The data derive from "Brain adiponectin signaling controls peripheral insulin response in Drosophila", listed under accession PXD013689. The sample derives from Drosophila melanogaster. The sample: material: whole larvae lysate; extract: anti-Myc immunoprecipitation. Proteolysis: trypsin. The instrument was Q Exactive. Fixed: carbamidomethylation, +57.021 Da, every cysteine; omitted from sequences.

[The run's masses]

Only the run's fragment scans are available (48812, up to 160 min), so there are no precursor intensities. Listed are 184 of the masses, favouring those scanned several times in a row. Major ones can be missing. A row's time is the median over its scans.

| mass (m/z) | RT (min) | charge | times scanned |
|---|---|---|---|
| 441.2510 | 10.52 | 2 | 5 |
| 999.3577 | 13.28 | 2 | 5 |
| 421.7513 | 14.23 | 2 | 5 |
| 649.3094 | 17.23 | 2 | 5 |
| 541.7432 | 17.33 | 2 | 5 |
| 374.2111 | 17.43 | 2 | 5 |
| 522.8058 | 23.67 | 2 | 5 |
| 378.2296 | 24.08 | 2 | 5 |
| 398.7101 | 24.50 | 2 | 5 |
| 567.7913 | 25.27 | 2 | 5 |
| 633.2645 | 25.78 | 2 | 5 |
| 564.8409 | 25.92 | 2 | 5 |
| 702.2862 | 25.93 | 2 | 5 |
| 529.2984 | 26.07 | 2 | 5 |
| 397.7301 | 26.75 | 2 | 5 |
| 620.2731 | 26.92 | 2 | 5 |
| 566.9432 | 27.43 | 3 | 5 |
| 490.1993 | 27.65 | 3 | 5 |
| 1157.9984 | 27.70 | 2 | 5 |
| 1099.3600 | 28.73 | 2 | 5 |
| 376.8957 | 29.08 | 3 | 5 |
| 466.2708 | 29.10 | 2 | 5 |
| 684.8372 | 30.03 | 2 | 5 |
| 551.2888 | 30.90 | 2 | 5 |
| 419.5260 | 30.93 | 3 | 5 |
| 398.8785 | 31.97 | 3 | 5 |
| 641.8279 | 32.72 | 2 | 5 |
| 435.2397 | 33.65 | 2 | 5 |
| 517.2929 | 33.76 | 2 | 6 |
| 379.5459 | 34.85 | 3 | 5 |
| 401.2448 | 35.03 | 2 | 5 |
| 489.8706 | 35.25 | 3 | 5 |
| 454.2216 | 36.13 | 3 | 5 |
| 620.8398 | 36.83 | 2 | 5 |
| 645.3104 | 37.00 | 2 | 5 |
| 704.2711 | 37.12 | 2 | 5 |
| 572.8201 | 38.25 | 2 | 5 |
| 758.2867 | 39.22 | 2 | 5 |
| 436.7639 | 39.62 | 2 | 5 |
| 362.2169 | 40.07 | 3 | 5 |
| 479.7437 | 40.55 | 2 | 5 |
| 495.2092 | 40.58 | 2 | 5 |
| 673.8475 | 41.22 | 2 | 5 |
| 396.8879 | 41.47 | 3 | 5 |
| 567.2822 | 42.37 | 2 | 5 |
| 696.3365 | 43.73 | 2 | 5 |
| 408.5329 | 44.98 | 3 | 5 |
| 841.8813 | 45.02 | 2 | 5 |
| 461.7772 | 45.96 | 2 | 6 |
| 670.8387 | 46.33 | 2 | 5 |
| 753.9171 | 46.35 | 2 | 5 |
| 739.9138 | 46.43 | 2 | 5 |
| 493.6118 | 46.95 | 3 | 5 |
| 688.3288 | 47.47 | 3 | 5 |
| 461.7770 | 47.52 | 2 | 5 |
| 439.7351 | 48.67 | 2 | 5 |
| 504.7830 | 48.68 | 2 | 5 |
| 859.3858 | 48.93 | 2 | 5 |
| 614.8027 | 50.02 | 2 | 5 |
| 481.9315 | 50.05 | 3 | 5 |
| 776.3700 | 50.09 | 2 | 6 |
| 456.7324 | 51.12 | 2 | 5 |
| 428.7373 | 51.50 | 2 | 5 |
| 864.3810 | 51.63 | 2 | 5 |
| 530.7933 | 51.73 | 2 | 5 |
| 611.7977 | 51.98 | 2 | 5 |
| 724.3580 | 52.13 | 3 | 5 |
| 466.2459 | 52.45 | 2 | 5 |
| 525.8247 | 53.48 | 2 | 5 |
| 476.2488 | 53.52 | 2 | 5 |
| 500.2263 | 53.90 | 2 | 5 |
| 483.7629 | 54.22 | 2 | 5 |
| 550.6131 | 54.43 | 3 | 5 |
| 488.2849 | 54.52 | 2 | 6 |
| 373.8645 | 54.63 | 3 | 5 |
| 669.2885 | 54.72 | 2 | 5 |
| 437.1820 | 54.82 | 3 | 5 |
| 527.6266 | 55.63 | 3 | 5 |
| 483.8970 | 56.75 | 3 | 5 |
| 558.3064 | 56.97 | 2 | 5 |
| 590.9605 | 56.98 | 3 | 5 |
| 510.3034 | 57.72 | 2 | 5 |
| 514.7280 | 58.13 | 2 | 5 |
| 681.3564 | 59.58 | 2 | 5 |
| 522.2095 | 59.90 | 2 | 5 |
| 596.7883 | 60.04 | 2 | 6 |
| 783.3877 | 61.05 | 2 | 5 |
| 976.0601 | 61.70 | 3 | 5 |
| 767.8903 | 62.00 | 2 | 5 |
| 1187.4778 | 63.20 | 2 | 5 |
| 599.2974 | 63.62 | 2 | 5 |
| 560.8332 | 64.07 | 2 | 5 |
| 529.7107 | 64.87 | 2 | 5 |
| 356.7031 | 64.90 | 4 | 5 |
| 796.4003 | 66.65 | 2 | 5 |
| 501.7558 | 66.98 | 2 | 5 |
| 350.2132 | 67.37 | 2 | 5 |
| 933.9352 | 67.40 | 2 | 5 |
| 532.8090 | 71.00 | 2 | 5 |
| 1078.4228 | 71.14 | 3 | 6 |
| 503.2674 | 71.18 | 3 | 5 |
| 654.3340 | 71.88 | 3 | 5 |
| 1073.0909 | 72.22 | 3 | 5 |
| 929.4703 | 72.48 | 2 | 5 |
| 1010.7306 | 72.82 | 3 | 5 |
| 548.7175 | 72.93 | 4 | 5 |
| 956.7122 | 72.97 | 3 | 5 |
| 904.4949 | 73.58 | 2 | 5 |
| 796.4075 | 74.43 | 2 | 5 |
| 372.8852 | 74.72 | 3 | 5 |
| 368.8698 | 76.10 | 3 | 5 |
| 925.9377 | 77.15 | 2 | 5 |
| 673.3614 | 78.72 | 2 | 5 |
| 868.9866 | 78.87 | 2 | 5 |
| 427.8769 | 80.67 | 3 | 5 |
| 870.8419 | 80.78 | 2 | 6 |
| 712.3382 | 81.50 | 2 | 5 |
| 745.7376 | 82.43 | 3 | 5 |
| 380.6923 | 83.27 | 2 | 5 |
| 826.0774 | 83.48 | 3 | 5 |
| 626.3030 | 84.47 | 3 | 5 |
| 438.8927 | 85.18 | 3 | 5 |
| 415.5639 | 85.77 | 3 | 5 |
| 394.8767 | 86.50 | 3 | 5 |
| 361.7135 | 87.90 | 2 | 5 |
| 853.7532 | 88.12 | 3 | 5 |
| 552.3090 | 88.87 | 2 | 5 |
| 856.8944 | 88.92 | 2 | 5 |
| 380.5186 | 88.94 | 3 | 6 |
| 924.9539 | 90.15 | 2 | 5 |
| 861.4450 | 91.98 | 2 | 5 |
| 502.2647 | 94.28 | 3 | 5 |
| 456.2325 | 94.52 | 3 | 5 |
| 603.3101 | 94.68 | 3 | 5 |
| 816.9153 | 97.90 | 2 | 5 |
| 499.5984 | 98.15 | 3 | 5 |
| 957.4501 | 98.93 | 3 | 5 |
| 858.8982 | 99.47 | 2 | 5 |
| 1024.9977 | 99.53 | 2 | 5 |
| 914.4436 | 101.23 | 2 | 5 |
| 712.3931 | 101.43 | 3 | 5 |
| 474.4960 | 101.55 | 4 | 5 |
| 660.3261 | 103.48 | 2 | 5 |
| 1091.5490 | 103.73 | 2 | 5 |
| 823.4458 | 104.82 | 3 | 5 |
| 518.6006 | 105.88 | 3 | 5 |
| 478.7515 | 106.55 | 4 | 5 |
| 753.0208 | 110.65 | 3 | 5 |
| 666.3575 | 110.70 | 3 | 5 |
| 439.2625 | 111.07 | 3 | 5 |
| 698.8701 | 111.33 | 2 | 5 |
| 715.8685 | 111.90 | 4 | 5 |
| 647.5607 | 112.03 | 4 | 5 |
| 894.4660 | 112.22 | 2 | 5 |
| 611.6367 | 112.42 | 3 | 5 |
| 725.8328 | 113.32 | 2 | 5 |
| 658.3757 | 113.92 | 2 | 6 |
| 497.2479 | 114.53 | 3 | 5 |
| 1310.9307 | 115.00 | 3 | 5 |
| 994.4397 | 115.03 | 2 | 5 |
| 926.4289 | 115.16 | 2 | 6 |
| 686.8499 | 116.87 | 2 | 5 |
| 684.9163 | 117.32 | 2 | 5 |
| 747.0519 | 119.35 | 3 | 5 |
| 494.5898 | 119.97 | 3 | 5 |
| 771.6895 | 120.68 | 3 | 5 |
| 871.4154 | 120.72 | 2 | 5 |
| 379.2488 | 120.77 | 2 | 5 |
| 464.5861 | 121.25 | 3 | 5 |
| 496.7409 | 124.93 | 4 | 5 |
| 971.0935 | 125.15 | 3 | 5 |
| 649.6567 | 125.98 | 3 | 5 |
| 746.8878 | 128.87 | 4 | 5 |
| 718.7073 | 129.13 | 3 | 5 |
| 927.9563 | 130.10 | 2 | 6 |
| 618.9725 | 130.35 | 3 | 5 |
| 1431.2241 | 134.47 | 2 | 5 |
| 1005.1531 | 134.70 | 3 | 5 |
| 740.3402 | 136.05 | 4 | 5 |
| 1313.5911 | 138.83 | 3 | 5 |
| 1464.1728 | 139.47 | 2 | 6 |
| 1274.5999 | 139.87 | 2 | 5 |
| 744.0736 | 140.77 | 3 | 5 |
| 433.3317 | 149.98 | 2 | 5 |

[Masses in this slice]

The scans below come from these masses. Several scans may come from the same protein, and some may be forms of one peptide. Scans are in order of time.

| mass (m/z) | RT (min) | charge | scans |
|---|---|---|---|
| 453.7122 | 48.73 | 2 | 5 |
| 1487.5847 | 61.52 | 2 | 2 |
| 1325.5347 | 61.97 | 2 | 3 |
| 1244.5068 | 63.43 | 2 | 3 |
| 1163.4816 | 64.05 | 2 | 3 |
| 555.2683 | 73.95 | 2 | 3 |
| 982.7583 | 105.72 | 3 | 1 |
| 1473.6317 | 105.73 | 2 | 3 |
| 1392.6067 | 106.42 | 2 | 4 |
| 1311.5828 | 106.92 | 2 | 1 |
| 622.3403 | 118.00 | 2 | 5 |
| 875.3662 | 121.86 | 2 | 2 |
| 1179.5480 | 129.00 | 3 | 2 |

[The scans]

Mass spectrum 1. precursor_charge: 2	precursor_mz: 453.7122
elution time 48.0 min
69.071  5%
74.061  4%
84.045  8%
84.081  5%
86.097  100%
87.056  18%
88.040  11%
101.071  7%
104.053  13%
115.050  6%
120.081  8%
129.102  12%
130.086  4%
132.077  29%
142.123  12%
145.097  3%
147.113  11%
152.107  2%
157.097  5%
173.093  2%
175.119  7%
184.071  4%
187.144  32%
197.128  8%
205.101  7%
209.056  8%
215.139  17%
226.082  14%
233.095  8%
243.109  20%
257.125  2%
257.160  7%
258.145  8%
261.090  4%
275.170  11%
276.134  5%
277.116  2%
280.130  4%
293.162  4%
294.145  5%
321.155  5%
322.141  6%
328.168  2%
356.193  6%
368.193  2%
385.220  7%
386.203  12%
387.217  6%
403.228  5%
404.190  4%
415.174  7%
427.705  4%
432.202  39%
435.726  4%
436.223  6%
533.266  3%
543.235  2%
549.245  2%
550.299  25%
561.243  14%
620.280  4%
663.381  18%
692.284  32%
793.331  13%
Assigned peaks:
y1 +R: 175.119
y3 +PC: 432.202
y4 +E: 561.243
y5 +M: 692.284
y6 +T: 793.331
b2 +IT: 215.139
y3-NH3: 415.174
y4-H2O: 543.235
b2-H2O: 197.128
b3-H2O: 328.168
a2: 187.144
internal TM-CO: 205.101
internal TM: 233.095
internal ME: 261.090
immonium T: 74.061
immonium E-H2O: 84.045
immonium L/I: 86.097
immonium M: 104.053
Best candidate: ITMEPCR
Probability correct: 0.99
Likely interfering peptide: NQLFQQK/2 at m/z 453.25, with y1 147.113, b2 243.109, y2 275.170, b3 356.193, y3 403.228, y4 550.299, y5 663.381

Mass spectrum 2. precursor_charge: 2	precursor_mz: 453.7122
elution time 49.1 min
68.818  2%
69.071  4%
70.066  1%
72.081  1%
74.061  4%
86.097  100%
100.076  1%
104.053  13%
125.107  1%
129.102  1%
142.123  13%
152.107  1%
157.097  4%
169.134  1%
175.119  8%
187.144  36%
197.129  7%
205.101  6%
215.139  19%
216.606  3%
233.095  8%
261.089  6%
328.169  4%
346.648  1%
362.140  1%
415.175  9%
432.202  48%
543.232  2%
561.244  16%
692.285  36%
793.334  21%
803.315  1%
Same precursor as scan 1. Shared peaks include that scan's b2, y1, y3, y4, y5 and y6.
Assigned peaks:
y1 +R: 175.119
y3 +PC: 432.202
y4 +E: 561.244
y5 +M: 692.285
y5 2+: 346.648
y6 +T: 793.334
b2 +IT: 215.139
y3-NH3: 415.175
y4-H2O: 543.232
b2-H2O: 197.129
b3-H2O: 328.169
a2: 187.144
internal TM-CO: 205.101
internal TM: 233.095
internal ME: 261.089
internal TME: 362.140
immonium P: 70.066
immonium T: 74.061
immonium L/I: 86.097
immonium M: 104.053
Best candidate: ITMEPCR
Probability correct: 0.99

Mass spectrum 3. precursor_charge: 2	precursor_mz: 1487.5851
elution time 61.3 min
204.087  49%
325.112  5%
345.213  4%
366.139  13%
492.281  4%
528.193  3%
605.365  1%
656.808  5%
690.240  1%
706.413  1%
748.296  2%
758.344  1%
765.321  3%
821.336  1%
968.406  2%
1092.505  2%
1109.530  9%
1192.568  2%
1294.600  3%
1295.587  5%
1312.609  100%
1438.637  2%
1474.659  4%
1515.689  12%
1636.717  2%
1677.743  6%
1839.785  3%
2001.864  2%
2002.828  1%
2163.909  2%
Assigned peaks:
y3 +PTK: 345.213
y4 +F: 492.281
y5 +L: 605.365
y6 +T: 706.413
b6: 765.321
b6-NH3: 748.296
ox HexNAc: 204.087
ox HexHexNAc: 366.139
ox Hex2HexNAc: 528.193
Y1 2+: 656.808
Y2 2+: 758.344
Y0: 1109.530
Y1: 1312.609
Y2: 1515.689
Y3: 1677.743
Y4: 1839.785
Best candidate: CN[Glycan:HexNAc2Hex9]ETLFPTK
Probability correct: 0.90

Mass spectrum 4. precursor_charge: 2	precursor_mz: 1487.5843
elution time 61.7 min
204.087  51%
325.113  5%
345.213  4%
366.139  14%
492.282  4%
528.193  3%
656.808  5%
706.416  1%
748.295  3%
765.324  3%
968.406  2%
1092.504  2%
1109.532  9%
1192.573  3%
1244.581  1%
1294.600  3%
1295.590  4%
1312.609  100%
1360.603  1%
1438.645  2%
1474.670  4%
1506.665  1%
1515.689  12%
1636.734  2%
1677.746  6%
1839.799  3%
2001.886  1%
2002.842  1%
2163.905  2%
Assigned peaks:
y3 +PTK: 345.213
y4 +F: 492.282
y6 +TL: 706.416
b6: 765.324
b6-NH3: 748.295
ox HexNAc: 204.087
ox HexHexNAc: 366.139
ox Hex2HexNAc: 528.193
Y1 2+: 656.808
Y0: 1109.532
Y1: 1312.609
Y2: 1515.689
Y3: 1677.746
Y4: 1839.799
Y5: 2001.886
Best candidate: CN[Glycan:HexNAc2Hex9]ETLFPTK
Probability correct: 0.90

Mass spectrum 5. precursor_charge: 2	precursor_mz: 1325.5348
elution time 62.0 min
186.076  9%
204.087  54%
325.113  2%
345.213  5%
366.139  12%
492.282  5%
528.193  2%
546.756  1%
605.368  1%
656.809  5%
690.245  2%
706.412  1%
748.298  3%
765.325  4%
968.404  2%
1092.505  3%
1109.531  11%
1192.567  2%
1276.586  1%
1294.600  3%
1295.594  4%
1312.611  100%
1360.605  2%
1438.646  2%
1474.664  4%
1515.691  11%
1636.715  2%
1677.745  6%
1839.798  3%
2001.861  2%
Assigned peaks:
y3 +PTK: 345.213
y4 +F: 492.282
y5 +L: 605.368
y6 +T: 706.412
b6: 765.325
b6-NH3: 748.298
ox HexNAc-H2O: 186.076
ox HexNAc: 204.087
ox HexHexNAc: 366.139
ox Hex2HexNAc: 528.193
Y1 2+: 656.809
Y0: 1109.531
Y1: 1312.611
Y2: 1515.691
Y3: 1677.745
Y4: 1839.798
Y5: 2001.861
Best candidate: CN[Glycan:HexNAc2Hex7]ETLFPTK
Probability correct: 0.90

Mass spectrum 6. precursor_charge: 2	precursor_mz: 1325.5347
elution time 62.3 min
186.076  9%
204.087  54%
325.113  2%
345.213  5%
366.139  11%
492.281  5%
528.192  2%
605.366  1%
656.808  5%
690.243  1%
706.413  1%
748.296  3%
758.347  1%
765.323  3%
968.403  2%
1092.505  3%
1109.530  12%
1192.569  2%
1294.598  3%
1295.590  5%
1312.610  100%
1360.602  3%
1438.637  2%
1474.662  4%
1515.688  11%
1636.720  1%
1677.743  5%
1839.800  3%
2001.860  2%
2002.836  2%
Assigned peaks:
y3 +PTK: 345.213
y4 +F: 492.281
y5 +L: 605.366
y6 +T: 706.413
b6: 765.323
b6-NH3: 748.296
ox HexNAc-H2O: 186.076
ox HexNAc: 204.087
ox HexHexNAc: 366.139
ox Hex2HexNAc: 528.192
Y1 2+: 656.808
Y2 2+: 758.347
Y0: 1109.530
Y1: 1312.610
Y2: 1515.688
Y3: 1677.743
Y4: 1839.800
Y5: 2001.860
Best candidate: CN[Glycan:HexNAc2Hex7]ETLFPTK
Probability correct: 0.90

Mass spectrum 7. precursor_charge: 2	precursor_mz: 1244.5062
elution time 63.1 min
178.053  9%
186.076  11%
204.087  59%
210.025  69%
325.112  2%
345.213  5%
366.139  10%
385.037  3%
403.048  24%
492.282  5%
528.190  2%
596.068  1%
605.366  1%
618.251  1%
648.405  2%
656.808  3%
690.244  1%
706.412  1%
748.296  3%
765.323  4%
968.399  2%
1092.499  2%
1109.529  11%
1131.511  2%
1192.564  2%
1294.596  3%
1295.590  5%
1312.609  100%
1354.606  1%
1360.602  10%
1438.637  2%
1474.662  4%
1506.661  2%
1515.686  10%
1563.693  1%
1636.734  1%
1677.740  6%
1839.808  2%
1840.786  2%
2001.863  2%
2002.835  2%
Assigned peaks:
y3 +PTK: 345.213
y4 +F: 492.282
y5 +L: 605.366
y6 +T: 706.412
b5: 618.251
b6 +F: 765.323
b6-NH3: 748.296
ox HexNAc-H2O: 186.076
ox HexNAc: 204.087
ox HexHexNAc: 366.139
ox Hex2HexNAc: 528.190
Y1 2+: 656.808
Y0: 1109.529
Y1: 1312.609
Y2: 1515.686
Y3: 1677.740
Y4: 1839.808
Best candidate: CN[Glycan:HexNAc2Hex6]ETLFPTK
Probability correct: 0.90

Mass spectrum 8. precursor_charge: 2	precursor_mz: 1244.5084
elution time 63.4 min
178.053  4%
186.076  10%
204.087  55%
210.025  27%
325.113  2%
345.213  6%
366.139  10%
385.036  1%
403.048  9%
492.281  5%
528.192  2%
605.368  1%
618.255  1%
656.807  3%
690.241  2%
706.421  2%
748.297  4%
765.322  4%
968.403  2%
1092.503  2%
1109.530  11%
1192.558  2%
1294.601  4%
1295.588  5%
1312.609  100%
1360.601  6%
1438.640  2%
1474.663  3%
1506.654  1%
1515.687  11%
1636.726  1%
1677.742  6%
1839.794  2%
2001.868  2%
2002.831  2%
Assigned peaks:
y3 +PTK: 345.213
y4 +F: 492.281
y5 +L: 605.368
b5: 618.255
b6 +F: 765.322
b6-NH3: 748.297
ox HexNAc-H2O: 186.076
ox HexNAc: 204.087
ox HexHexNAc: 366.139
ox Hex2HexNAc: 528.192
Y1 2+: 656.807
Y0: 1109.530
Y1: 1312.609
Y2: 1515.687
Y3: 1677.742
Y4: 1839.794
Best candidate: CN[Glycan:HexNAc2Hex6]ETLFPTK
Probability correct: 0.90

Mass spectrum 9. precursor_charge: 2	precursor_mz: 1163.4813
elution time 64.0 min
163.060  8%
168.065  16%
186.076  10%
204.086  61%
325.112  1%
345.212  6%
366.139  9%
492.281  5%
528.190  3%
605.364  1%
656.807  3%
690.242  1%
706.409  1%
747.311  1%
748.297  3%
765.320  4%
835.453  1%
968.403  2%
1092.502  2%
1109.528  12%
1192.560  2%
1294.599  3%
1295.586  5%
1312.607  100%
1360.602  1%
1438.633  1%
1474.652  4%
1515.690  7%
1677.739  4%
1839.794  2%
Assigned peaks:
y3 +PTK: 345.212
y4 +F: 492.281
y5 +L: 605.364
y6 +T: 706.409
y7 +E: 835.453
b6: 765.320
b6-H2O: 747.311
b6-NH3: 748.297
ox HexNAc-2H2O: 168.065
ox HexNAc-H2O: 186.076
ox HexNAc: 204.086
ox HexHexNAc: 366.139
ox Hex2HexNAc: 528.190
Y1 2+: 656.807
Y0: 1109.528
Y1: 1312.607
Y2: 1515.690
Y3: 1677.739
Y4: 1839.794
Best candidate: CN[Glycan:HexNAc2Hex5]ETLFPTK
Probability correct: 0.90

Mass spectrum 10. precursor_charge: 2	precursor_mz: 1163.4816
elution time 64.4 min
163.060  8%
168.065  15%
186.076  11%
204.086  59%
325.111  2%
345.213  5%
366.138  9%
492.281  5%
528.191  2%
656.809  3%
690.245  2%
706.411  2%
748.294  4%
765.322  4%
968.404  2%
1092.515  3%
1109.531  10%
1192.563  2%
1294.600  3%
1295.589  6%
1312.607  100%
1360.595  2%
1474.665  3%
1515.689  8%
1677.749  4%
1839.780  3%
Assigned peaks:
y3 +PTK: 345.213
y4 +F: 492.281
y6 +TL: 706.411
b6: 765.322
b6-NH3: 748.294
ox HexNAc-2H2O: 168.065
ox HexNAc-H2O: 186.076
ox HexNAc: 204.086
ox HexHexNAc: 366.138
ox Hex2HexNAc: 528.191
Y1 2+: 656.809
Y0: 1109.531
Y1: 1312.607
Y2: 1515.689
Y3: 1677.749
Y4: 1839.780
Best candidate: CN[Glycan:HexNAc2Hex5]ETLFPTK
Probability correct: 0.90

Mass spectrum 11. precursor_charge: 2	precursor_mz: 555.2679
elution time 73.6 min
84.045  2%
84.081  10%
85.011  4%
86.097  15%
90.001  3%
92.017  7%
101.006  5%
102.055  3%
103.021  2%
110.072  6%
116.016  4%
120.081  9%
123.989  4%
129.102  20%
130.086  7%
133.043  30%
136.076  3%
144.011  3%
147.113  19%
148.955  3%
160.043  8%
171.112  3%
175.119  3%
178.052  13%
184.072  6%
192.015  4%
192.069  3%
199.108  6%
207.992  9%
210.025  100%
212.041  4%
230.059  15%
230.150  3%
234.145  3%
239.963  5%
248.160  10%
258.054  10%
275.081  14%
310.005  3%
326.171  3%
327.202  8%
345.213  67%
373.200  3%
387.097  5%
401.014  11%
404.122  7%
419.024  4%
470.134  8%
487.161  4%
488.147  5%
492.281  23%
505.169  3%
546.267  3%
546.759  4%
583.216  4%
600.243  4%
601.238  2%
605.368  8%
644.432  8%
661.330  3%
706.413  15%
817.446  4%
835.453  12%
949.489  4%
Assigned peaks:
y1 +K: 147.113
y2 +T: 248.160
y3 +P: 345.213
y4 +F: 492.281
y5 +L: 605.368
y6 +T: 706.413
y7 +E: 835.453
y8 +N: 949.489
b2 +CN: 275.081
b3 +E: 404.122
b4 +T: 505.169
y1-H2O: 129.102
y1-NH3: 130.086
y2-H2O: 230.150
y3-H2O: 327.202
y7-H2O: 817.446
b2-NH3: 258.054
b3-NH3: 387.097
b4-H2O: 487.161
b4-NH3: 488.147
b5-H2O: 600.243
a1: 133.043
prec-H2O 2+: 546.267
prec-NH3 2+: 546.759
internal PT-CO: 171.112
internal PT: 199.108
immonium E-H2O: 84.045
immonium K-NH3: 84.081
immonium L/I: 86.097
immonium E: 102.055
immonium F: 120.081
Best candidate: CNETLFPTK
Probability correct: 0.99

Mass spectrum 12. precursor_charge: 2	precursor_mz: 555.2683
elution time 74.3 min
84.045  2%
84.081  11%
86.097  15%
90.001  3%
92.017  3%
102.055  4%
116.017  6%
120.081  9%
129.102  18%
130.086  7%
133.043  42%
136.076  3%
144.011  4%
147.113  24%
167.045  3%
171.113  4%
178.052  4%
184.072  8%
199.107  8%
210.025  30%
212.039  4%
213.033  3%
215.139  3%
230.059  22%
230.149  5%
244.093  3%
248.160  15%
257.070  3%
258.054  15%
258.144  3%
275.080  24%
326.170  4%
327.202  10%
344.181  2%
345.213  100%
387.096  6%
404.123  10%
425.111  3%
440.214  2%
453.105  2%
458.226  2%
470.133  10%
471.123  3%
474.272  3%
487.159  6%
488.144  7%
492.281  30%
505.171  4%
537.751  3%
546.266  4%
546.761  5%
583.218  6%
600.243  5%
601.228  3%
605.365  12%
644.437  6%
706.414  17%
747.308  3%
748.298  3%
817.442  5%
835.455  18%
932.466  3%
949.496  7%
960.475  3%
Same precursor as scan 11. Recurring here: scan 11's y1, y2, y3, y4, y5, y6, y7 and y8.
Assigned peaks:
y1 +K: 147.113
y2 +T: 248.160
y3 +P: 345.213
y4 +F: 492.281
y5 +L: 605.365
y6 +T: 706.414
y7 +E: 835.455
y8 +N: 949.496
b2 +CN: 275.080
b3 +E: 404.123
b4 +T: 505.171
y1-H2O: 129.102
y1-NH3: 130.086
y2-H2O: 230.149
y3-H2O: 327.202
y4-H2O: 474.272
y7-H2O: 817.442
y8-NH3: 932.466
b2-H2O: 257.070
b2-NH3: 258.054
b3-NH3: 387.096
b4-H2O: 487.159
b4-NH3: 488.144
b5-H2O: 600.243
b5-NH3: 601.228
b6-H2O: 747.308
b6-NH3: 748.298
a1: 133.043
prec-H2O 2+: 546.266
internal PT-CO: 171.113
internal PT: 199.107
internal TL: 215.139
internal NE: 244.093
internal ETL-H2O: 326.170
internal ETL: 344.181
internal NETL: 458.226
immonium E-H2O: 84.045
immonium K-NH3: 84.081
immonium L/I: 86.097
immonium E: 102.055
immonium F: 120.081
Best candidate: CNETLFPTK
Probability correct: 0.99

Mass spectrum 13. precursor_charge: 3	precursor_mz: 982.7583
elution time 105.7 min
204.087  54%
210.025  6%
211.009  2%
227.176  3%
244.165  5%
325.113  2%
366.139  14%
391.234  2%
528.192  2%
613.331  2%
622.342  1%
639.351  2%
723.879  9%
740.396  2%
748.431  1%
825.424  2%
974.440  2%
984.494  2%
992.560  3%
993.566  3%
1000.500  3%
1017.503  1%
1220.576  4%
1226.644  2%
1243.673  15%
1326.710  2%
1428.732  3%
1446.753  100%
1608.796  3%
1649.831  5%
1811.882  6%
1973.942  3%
Assigned peaks:
y2 +PK: 244.165
y3 +F: 391.234
y5 +TF: 639.351
y6 +T: 740.396
y8 +YN: 1017.503
b2 +IL: 227.176
ox HexNAc: 204.087
ox HexHexNAc: 366.139
ox Hex2HexNAc: 528.192
Y0 2+: 622.342
Y1 2+: 723.879
Y2 2+: 825.424
Y0: 1243.673
Y1: 1446.753
Y2: 1649.831
Y3: 1811.882
Y4: 1973.942
Best candidate: ILYN[Glycan:HexNAc2Hex8]TTFFPK
Probability correct: 0.90

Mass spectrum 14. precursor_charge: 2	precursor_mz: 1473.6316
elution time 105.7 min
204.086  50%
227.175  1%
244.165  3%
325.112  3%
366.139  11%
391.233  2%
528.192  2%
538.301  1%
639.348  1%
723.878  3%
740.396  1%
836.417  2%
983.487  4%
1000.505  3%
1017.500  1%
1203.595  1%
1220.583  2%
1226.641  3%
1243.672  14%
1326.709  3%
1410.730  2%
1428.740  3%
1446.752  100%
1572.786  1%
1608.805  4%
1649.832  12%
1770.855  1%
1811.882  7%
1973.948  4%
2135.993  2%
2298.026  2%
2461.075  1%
Assigned peaks:
y2 +PK: 244.165
y3 +F: 391.233
y4 +F: 538.301
y5 +T: 639.348
y6 +T: 740.396
y8 +YN: 1017.500
b2 +IL: 227.175
b8: 1000.505
b7-NH3: 836.417
b8-NH3: 983.487
ox HexNAc: 204.086
ox HexHexNAc: 366.139
ox Hex2HexNAc: 528.192
Y1 2+: 723.878
Y0: 1243.672
Y1: 1446.752
Y2: 1649.832
Y3: 1811.882
Y4: 1973.948
Y5: 2135.993
Best candidate: ILYN[Glycan:HexNAc2Hex8]TTFFPK
Probability correct: 0.90

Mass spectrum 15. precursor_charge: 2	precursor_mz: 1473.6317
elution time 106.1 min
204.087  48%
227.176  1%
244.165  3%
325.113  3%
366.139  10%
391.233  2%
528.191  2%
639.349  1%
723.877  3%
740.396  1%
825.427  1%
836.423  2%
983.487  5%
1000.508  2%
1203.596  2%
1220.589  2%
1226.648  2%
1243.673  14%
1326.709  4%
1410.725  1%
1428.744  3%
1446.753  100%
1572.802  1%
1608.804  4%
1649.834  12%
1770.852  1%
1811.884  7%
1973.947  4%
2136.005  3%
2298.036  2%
Assigned peaks:
y2 +PK: 244.165
y3 +F: 391.233
y5 +TF: 639.349
y6 +T: 740.396
b2 +IL: 227.176
b8: 1000.508
b7-NH3: 836.423
b8-NH3: 983.487
ox HexNAc: 204.087
ox HexHexNAc: 366.139
ox Hex2HexNAc: 528.191
Y1 2+: 723.877
Y0: 1243.673
Y1: 1446.753
Y2: 1649.834
Y3: 1811.884
Y4: 1973.947
Best candidate: ILYN[Glycan:HexNAc2Hex8]TTFFPK
Probability correct: 0.90

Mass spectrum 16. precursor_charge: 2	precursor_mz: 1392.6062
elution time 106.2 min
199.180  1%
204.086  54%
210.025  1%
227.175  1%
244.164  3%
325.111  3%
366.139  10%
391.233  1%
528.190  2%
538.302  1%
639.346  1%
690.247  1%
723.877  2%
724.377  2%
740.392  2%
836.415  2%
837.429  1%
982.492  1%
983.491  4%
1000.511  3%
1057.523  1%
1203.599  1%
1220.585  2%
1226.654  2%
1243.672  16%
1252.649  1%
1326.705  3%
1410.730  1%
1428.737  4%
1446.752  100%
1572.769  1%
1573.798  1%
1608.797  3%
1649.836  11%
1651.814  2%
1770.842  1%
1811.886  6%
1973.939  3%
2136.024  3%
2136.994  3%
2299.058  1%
Assigned peaks:
y2 +PK: 244.164
y3 +F: 391.233
y4 +F: 538.302
y5 +T: 639.346
y6 +T: 740.392
b2 +IL: 227.175
b8: 1000.511
b7-NH3: 836.415
b8-H2O: 982.492
b8-NH3: 983.491
a2: 199.180
ox HexNAc: 204.086
ox HexHexNAc: 366.139
ox Hex2HexNAc: 528.190
Y1 2+: 723.877
Y0: 1243.672
Y1: 1446.752
Y2: 1649.836
Y3: 1811.886
Y4: 1973.939
Y1 2+ isotope: 724.377
Best candidate: ILYN[Glycan:HexNAc2Hex7]TTFFPK
Probability correct: 0.90

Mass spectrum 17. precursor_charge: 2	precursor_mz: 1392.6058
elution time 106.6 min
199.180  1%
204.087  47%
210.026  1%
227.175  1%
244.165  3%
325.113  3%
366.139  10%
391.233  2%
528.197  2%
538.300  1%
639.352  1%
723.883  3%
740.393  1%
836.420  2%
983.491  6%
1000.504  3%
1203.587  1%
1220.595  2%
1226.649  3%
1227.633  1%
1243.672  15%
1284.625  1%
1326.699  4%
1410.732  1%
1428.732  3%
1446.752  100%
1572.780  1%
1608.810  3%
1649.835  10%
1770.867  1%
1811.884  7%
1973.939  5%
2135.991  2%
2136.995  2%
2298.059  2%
Assigned peaks:
y2 +PK: 244.165
y3 +F: 391.233
y4 +F: 538.300
y5 +T: 639.352
y6 +T: 740.393
b2 +IL: 227.175
b8: 1000.504
b7-NH3: 836.420
b8-NH3: 983.491
a2: 199.180
ox HexNAc: 204.087
ox HexHexNAc: 366.139
ox Hex2HexNAc: 528.197
Y1 2+: 723.883
Y0: 1243.672
Y1: 1446.752
Y2: 1649.835
Y3: 1811.884
Y4: 1973.939
Y5: 2135.991
Y5 isotope: 2136.995
Best candidate: ILYN[Glycan:HexNAc2Hex7]TTFFPK
Probability correct: 0.90

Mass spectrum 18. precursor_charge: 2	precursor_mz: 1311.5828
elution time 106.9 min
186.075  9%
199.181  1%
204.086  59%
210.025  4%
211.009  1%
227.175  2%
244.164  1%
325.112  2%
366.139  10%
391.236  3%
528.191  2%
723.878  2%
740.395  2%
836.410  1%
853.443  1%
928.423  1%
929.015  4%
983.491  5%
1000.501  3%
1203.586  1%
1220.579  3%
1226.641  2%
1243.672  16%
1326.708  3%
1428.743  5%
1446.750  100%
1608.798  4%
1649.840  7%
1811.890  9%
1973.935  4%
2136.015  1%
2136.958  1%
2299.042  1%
Assigned peaks:
y2 +PK: 244.164
y3 +F: 391.236
y6 +TTF: 740.395
b2 +IL: 227.175
b7: 853.443
b8 +F: 1000.501
b7-NH3: 836.410
b8-NH3: 983.491
a2: 199.181
ox HexNAc-H2O: 186.075
ox HexNAc: 204.086
ox HexHexNAc: 366.139
ox Hex2HexNAc: 528.191
Y1 2+: 723.878
Y0: 1243.672
Y1: 1446.750
Y3: 1811.890
Y4: 1973.935
Best candidate: ILYN[Glycan:HexNAc2Hex6]TTFFPK
Probability correct: 0.90

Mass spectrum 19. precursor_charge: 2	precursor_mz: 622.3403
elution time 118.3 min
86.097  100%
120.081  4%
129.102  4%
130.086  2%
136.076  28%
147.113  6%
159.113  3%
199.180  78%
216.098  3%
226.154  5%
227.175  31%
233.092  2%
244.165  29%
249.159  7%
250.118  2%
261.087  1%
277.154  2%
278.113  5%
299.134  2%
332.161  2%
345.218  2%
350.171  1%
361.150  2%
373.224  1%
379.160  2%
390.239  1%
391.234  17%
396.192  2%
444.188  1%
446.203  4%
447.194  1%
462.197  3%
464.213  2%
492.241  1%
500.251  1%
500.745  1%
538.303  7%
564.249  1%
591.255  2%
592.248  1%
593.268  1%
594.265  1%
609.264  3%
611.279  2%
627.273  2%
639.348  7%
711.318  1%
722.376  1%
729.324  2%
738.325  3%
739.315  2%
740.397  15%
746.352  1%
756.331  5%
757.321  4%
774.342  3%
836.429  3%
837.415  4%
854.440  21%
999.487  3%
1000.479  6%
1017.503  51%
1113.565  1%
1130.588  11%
Assigned peaks:
y1 +K: 147.113
y2 +P: 244.165
y3 +F: 391.234
y4 +F: 538.303
y5 +T: 639.348
y6 +T: 740.397
y7 +N: 854.440
y8 +Y: 1017.503
y9 +L: 1130.588
b2 +IL: 227.175
b3 +Y: 390.239
y1-H2O: 129.102
y1-NH3: 130.086
y2-H2O: 226.154
y3-H2O: 373.224
y7-NH3: 837.415
y8-H2O: 999.487
y8-NH3: 1000.479
y8-H2O 2+: 500.251
y8-NH3 2+: 500.745
y9-NH3: 1113.565
a2: 199.180
internal NT: 216.098
internal LY-CO: 249.159
internal YN-CO: 250.118
internal LY: 277.154
internal YN: 278.113
internal TTF-H2O: 332.161
internal TTF: 350.171
internal YNT-H2O: 361.150
internal YNT: 379.160
internal TFF: 396.192
internal NTTF: 464.213
immonium L/I: 86.097
immonium F: 120.081
immonium Y: 136.076
Best candidate: ILYNTTFFPK
Probability correct: 0.99

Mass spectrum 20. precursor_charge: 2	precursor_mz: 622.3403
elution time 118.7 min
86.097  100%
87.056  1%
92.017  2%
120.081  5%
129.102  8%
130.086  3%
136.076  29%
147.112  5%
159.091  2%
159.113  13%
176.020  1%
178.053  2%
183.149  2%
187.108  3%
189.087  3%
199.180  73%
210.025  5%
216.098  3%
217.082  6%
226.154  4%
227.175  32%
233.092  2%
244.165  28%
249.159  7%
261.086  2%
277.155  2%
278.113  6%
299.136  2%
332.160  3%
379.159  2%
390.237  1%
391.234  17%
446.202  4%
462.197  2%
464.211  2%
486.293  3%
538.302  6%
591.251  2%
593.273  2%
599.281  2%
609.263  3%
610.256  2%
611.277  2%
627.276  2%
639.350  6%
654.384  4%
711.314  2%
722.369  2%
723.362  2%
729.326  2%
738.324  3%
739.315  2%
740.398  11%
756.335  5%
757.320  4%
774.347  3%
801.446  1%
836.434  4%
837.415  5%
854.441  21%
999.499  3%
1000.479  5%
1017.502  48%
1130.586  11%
Same precursor as scan 19 and at about the same time. Recurring here: scan 19's y2, y3, y4, y5, y6, y7, y8 and y9.
Assigned peaks:
y1 +K: 147.112
y2 +P: 244.165
y3 +F: 391.234
y4 +F: 538.302
y5 +T: 639.350
y6 +T: 740.398
y7 +N: 854.441
y8 +Y: 1017.502
y9 +L: 1130.586
b2 +IL: 227.175
b3 +Y: 390.237
y1-H2O: 129.102
y1-NH3: 130.086
y2-H2O: 226.154
y7-NH3: 837.415
y8-H2O: 999.499
y8-NH3: 1000.479
a2: 199.180
internal NT: 216.098
internal LY-CO: 249.159
internal LY: 277.155
internal YN: 278.113
internal YNT: 379.159
internal NTTF: 464.211
immonium L/I: 86.097
immonium N: 87.056
immonium F: 120.081
immonium Y: 136.076
Best candidate: ILYNTTFFPK
Probability correct: 0.99

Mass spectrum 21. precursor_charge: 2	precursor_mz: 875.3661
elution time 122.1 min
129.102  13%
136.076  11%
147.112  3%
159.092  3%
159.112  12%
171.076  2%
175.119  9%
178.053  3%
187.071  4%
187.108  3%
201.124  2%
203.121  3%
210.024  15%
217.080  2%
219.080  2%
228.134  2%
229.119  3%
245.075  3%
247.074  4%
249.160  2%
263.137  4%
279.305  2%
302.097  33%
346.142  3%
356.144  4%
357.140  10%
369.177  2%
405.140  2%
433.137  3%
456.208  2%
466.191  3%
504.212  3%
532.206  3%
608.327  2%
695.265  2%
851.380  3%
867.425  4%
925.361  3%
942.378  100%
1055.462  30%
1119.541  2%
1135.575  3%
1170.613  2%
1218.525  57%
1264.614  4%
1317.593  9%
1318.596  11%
Assigned peaks:
y1 +R: 175.119
y3 +MC: 466.191
y7: 942.378
y8 +L: 1055.462
y9 +Y: 1218.525
y10 +V: 1317.593
b2 +GE: 187.071
b3 +D: 302.097
b4 +M: 433.137
b5 +V: 532.206
b6 +Y: 695.265
a4: 405.140
a5: 504.212
internal ED-CO: 217.080
internal DM-CO: 219.080
internal ED: 245.075
internal DM: 247.074
internal VY: 263.137
internal DMV: 346.142
immonium Y: 136.076
y10 isotope: 1318.596
Best candidate: GEDMVYLPSYEMCR
Probability correct: 0.99

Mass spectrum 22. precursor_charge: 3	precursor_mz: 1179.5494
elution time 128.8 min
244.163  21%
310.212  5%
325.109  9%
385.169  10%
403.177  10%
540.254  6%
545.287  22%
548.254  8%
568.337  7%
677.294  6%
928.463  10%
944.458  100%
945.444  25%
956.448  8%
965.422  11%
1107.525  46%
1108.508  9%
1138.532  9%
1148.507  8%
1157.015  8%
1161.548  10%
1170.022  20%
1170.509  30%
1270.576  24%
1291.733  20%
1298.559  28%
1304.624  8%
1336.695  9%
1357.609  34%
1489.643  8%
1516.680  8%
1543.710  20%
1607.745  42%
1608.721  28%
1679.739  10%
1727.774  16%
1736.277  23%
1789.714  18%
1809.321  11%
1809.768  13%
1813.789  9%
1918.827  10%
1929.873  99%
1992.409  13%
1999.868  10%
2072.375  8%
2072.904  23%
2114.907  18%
Assigned peaks:
y5: 548.254
y6 +E: 677.294
y9 +PGI: 944.458
y10 +Y: 1107.525
y11 +Y: 1270.576
y12 +S: 1357.609
y18: 1929.873
y18 2+: 965.422
b12: 1298.559
b15 +PLV: 1607.745
y18-H2O 2+: 956.448
internal PLV: 310.212
Best candidate: GM[Oxidation]KFN[Deamidated]GTGQCLSPLVPTDTSASYYPGIEGCGVR
Probability correct: 0.80

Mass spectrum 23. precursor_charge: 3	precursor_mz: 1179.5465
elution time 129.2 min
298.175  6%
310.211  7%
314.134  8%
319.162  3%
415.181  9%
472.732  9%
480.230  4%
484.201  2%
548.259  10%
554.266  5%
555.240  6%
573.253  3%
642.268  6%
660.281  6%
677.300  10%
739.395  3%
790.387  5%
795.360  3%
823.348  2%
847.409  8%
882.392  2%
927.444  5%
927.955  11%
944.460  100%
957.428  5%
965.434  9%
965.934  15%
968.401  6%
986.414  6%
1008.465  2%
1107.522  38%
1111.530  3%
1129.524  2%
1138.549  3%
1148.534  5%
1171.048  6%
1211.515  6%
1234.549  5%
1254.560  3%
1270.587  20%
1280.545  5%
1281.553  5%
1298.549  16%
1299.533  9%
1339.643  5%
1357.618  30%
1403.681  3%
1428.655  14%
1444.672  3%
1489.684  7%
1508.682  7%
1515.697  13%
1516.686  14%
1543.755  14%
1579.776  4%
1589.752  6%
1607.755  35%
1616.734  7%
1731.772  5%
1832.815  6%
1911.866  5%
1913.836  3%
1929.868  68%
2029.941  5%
Assigned peaks:
y5: 548.259
y6 +E: 677.300
y7 +I: 790.387
y8 +G: 847.409
y9 +P: 944.460
y9 2+: 472.732
y10 +Y: 1107.522
y10 2+: 554.266
y11 +Y: 1270.587
y12 +S: 1357.618
y13 +A: 1428.655
y14 +S: 1515.697
y15 +T: 1616.734
y16 +D: 1731.772
y17 +T: 1832.815
y18 +P: 1929.868
y18 2+: 965.434
b4: 480.230
b11: 1211.515
b12 +S: 1298.549
b14 +PL: 1508.682
b15 +V: 1607.755
y6-NH3: 660.281
y18-H2O: 1911.866
y21-NH3 2+: 1111.530
b12-CH4SO: 1234.549
b12-H2O: 1280.545
b15-CH4SO: 1543.755
b15-H2O: 1589.752
internal LSP: 298.175
internal PLV: 310.211
internal PTD: 314.134
internal PTDT: 415.181
internal PTDTSA: 573.253
y18 2+ isotope: 965.934
b12-H2O isotope: 1281.553
Best candidate: GM[Oxidation]KFN[Deamidated]GTGQCLSPLVPTDTSASYYPGIEGCGVR
Probability correct: 0.90

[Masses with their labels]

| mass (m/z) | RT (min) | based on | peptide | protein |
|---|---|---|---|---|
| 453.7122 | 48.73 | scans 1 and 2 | ITMEPCR | smo |
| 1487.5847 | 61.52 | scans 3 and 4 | CN[Glycan:HexNAc2Hex9]ETLFPTK | smo |
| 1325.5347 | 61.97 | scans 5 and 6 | CN[Glycan:HexNAc2Hex7]ETLFPTK | smo |
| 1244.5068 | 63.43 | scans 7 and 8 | CN[Glycan:HexNAc2Hex6]ETLFPTK | smo |
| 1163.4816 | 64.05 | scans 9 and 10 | CN[Glycan:HexNAc2Hex5]ETLFPTK | smo |
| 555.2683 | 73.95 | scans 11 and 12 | CNETLFPTK | smo |
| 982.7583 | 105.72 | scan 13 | ILYN[Glycan:HexNAc2Hex8]TTFFPK | smo |
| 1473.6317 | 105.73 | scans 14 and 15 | ILYN[Glycan:HexNAc2Hex8]TTFFPK | smo |
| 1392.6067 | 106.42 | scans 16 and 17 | ILYN[Glycan:HexNAc2Hex7]TTFFPK | smo |
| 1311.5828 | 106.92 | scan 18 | ILYN[Glycan:HexNAc2Hex6]TTFFPK | smo |
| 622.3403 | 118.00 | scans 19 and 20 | ILYNTTFFPK | smo |
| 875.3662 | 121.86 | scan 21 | GEDMVYLPSYEMCR | smo |
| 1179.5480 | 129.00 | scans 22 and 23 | GM[Oxidation]KFN[Deamidated]GTGQCLSPLVPTDTSASYYPGIEGCGVR | smo |

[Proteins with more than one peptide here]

- Scans 1, 2, 3, 4, 5, 6, 7, 8, 9, 10, 11, 12, 13, 14, 15, 16, 17, 18, 19, 20, 21 and 23: 5 peptides of Protein smoothened (smo, P91682). These scans cover residues 160-190, 194-202 and 209-241 of its 1036 residues. Scan 22 may belong here too.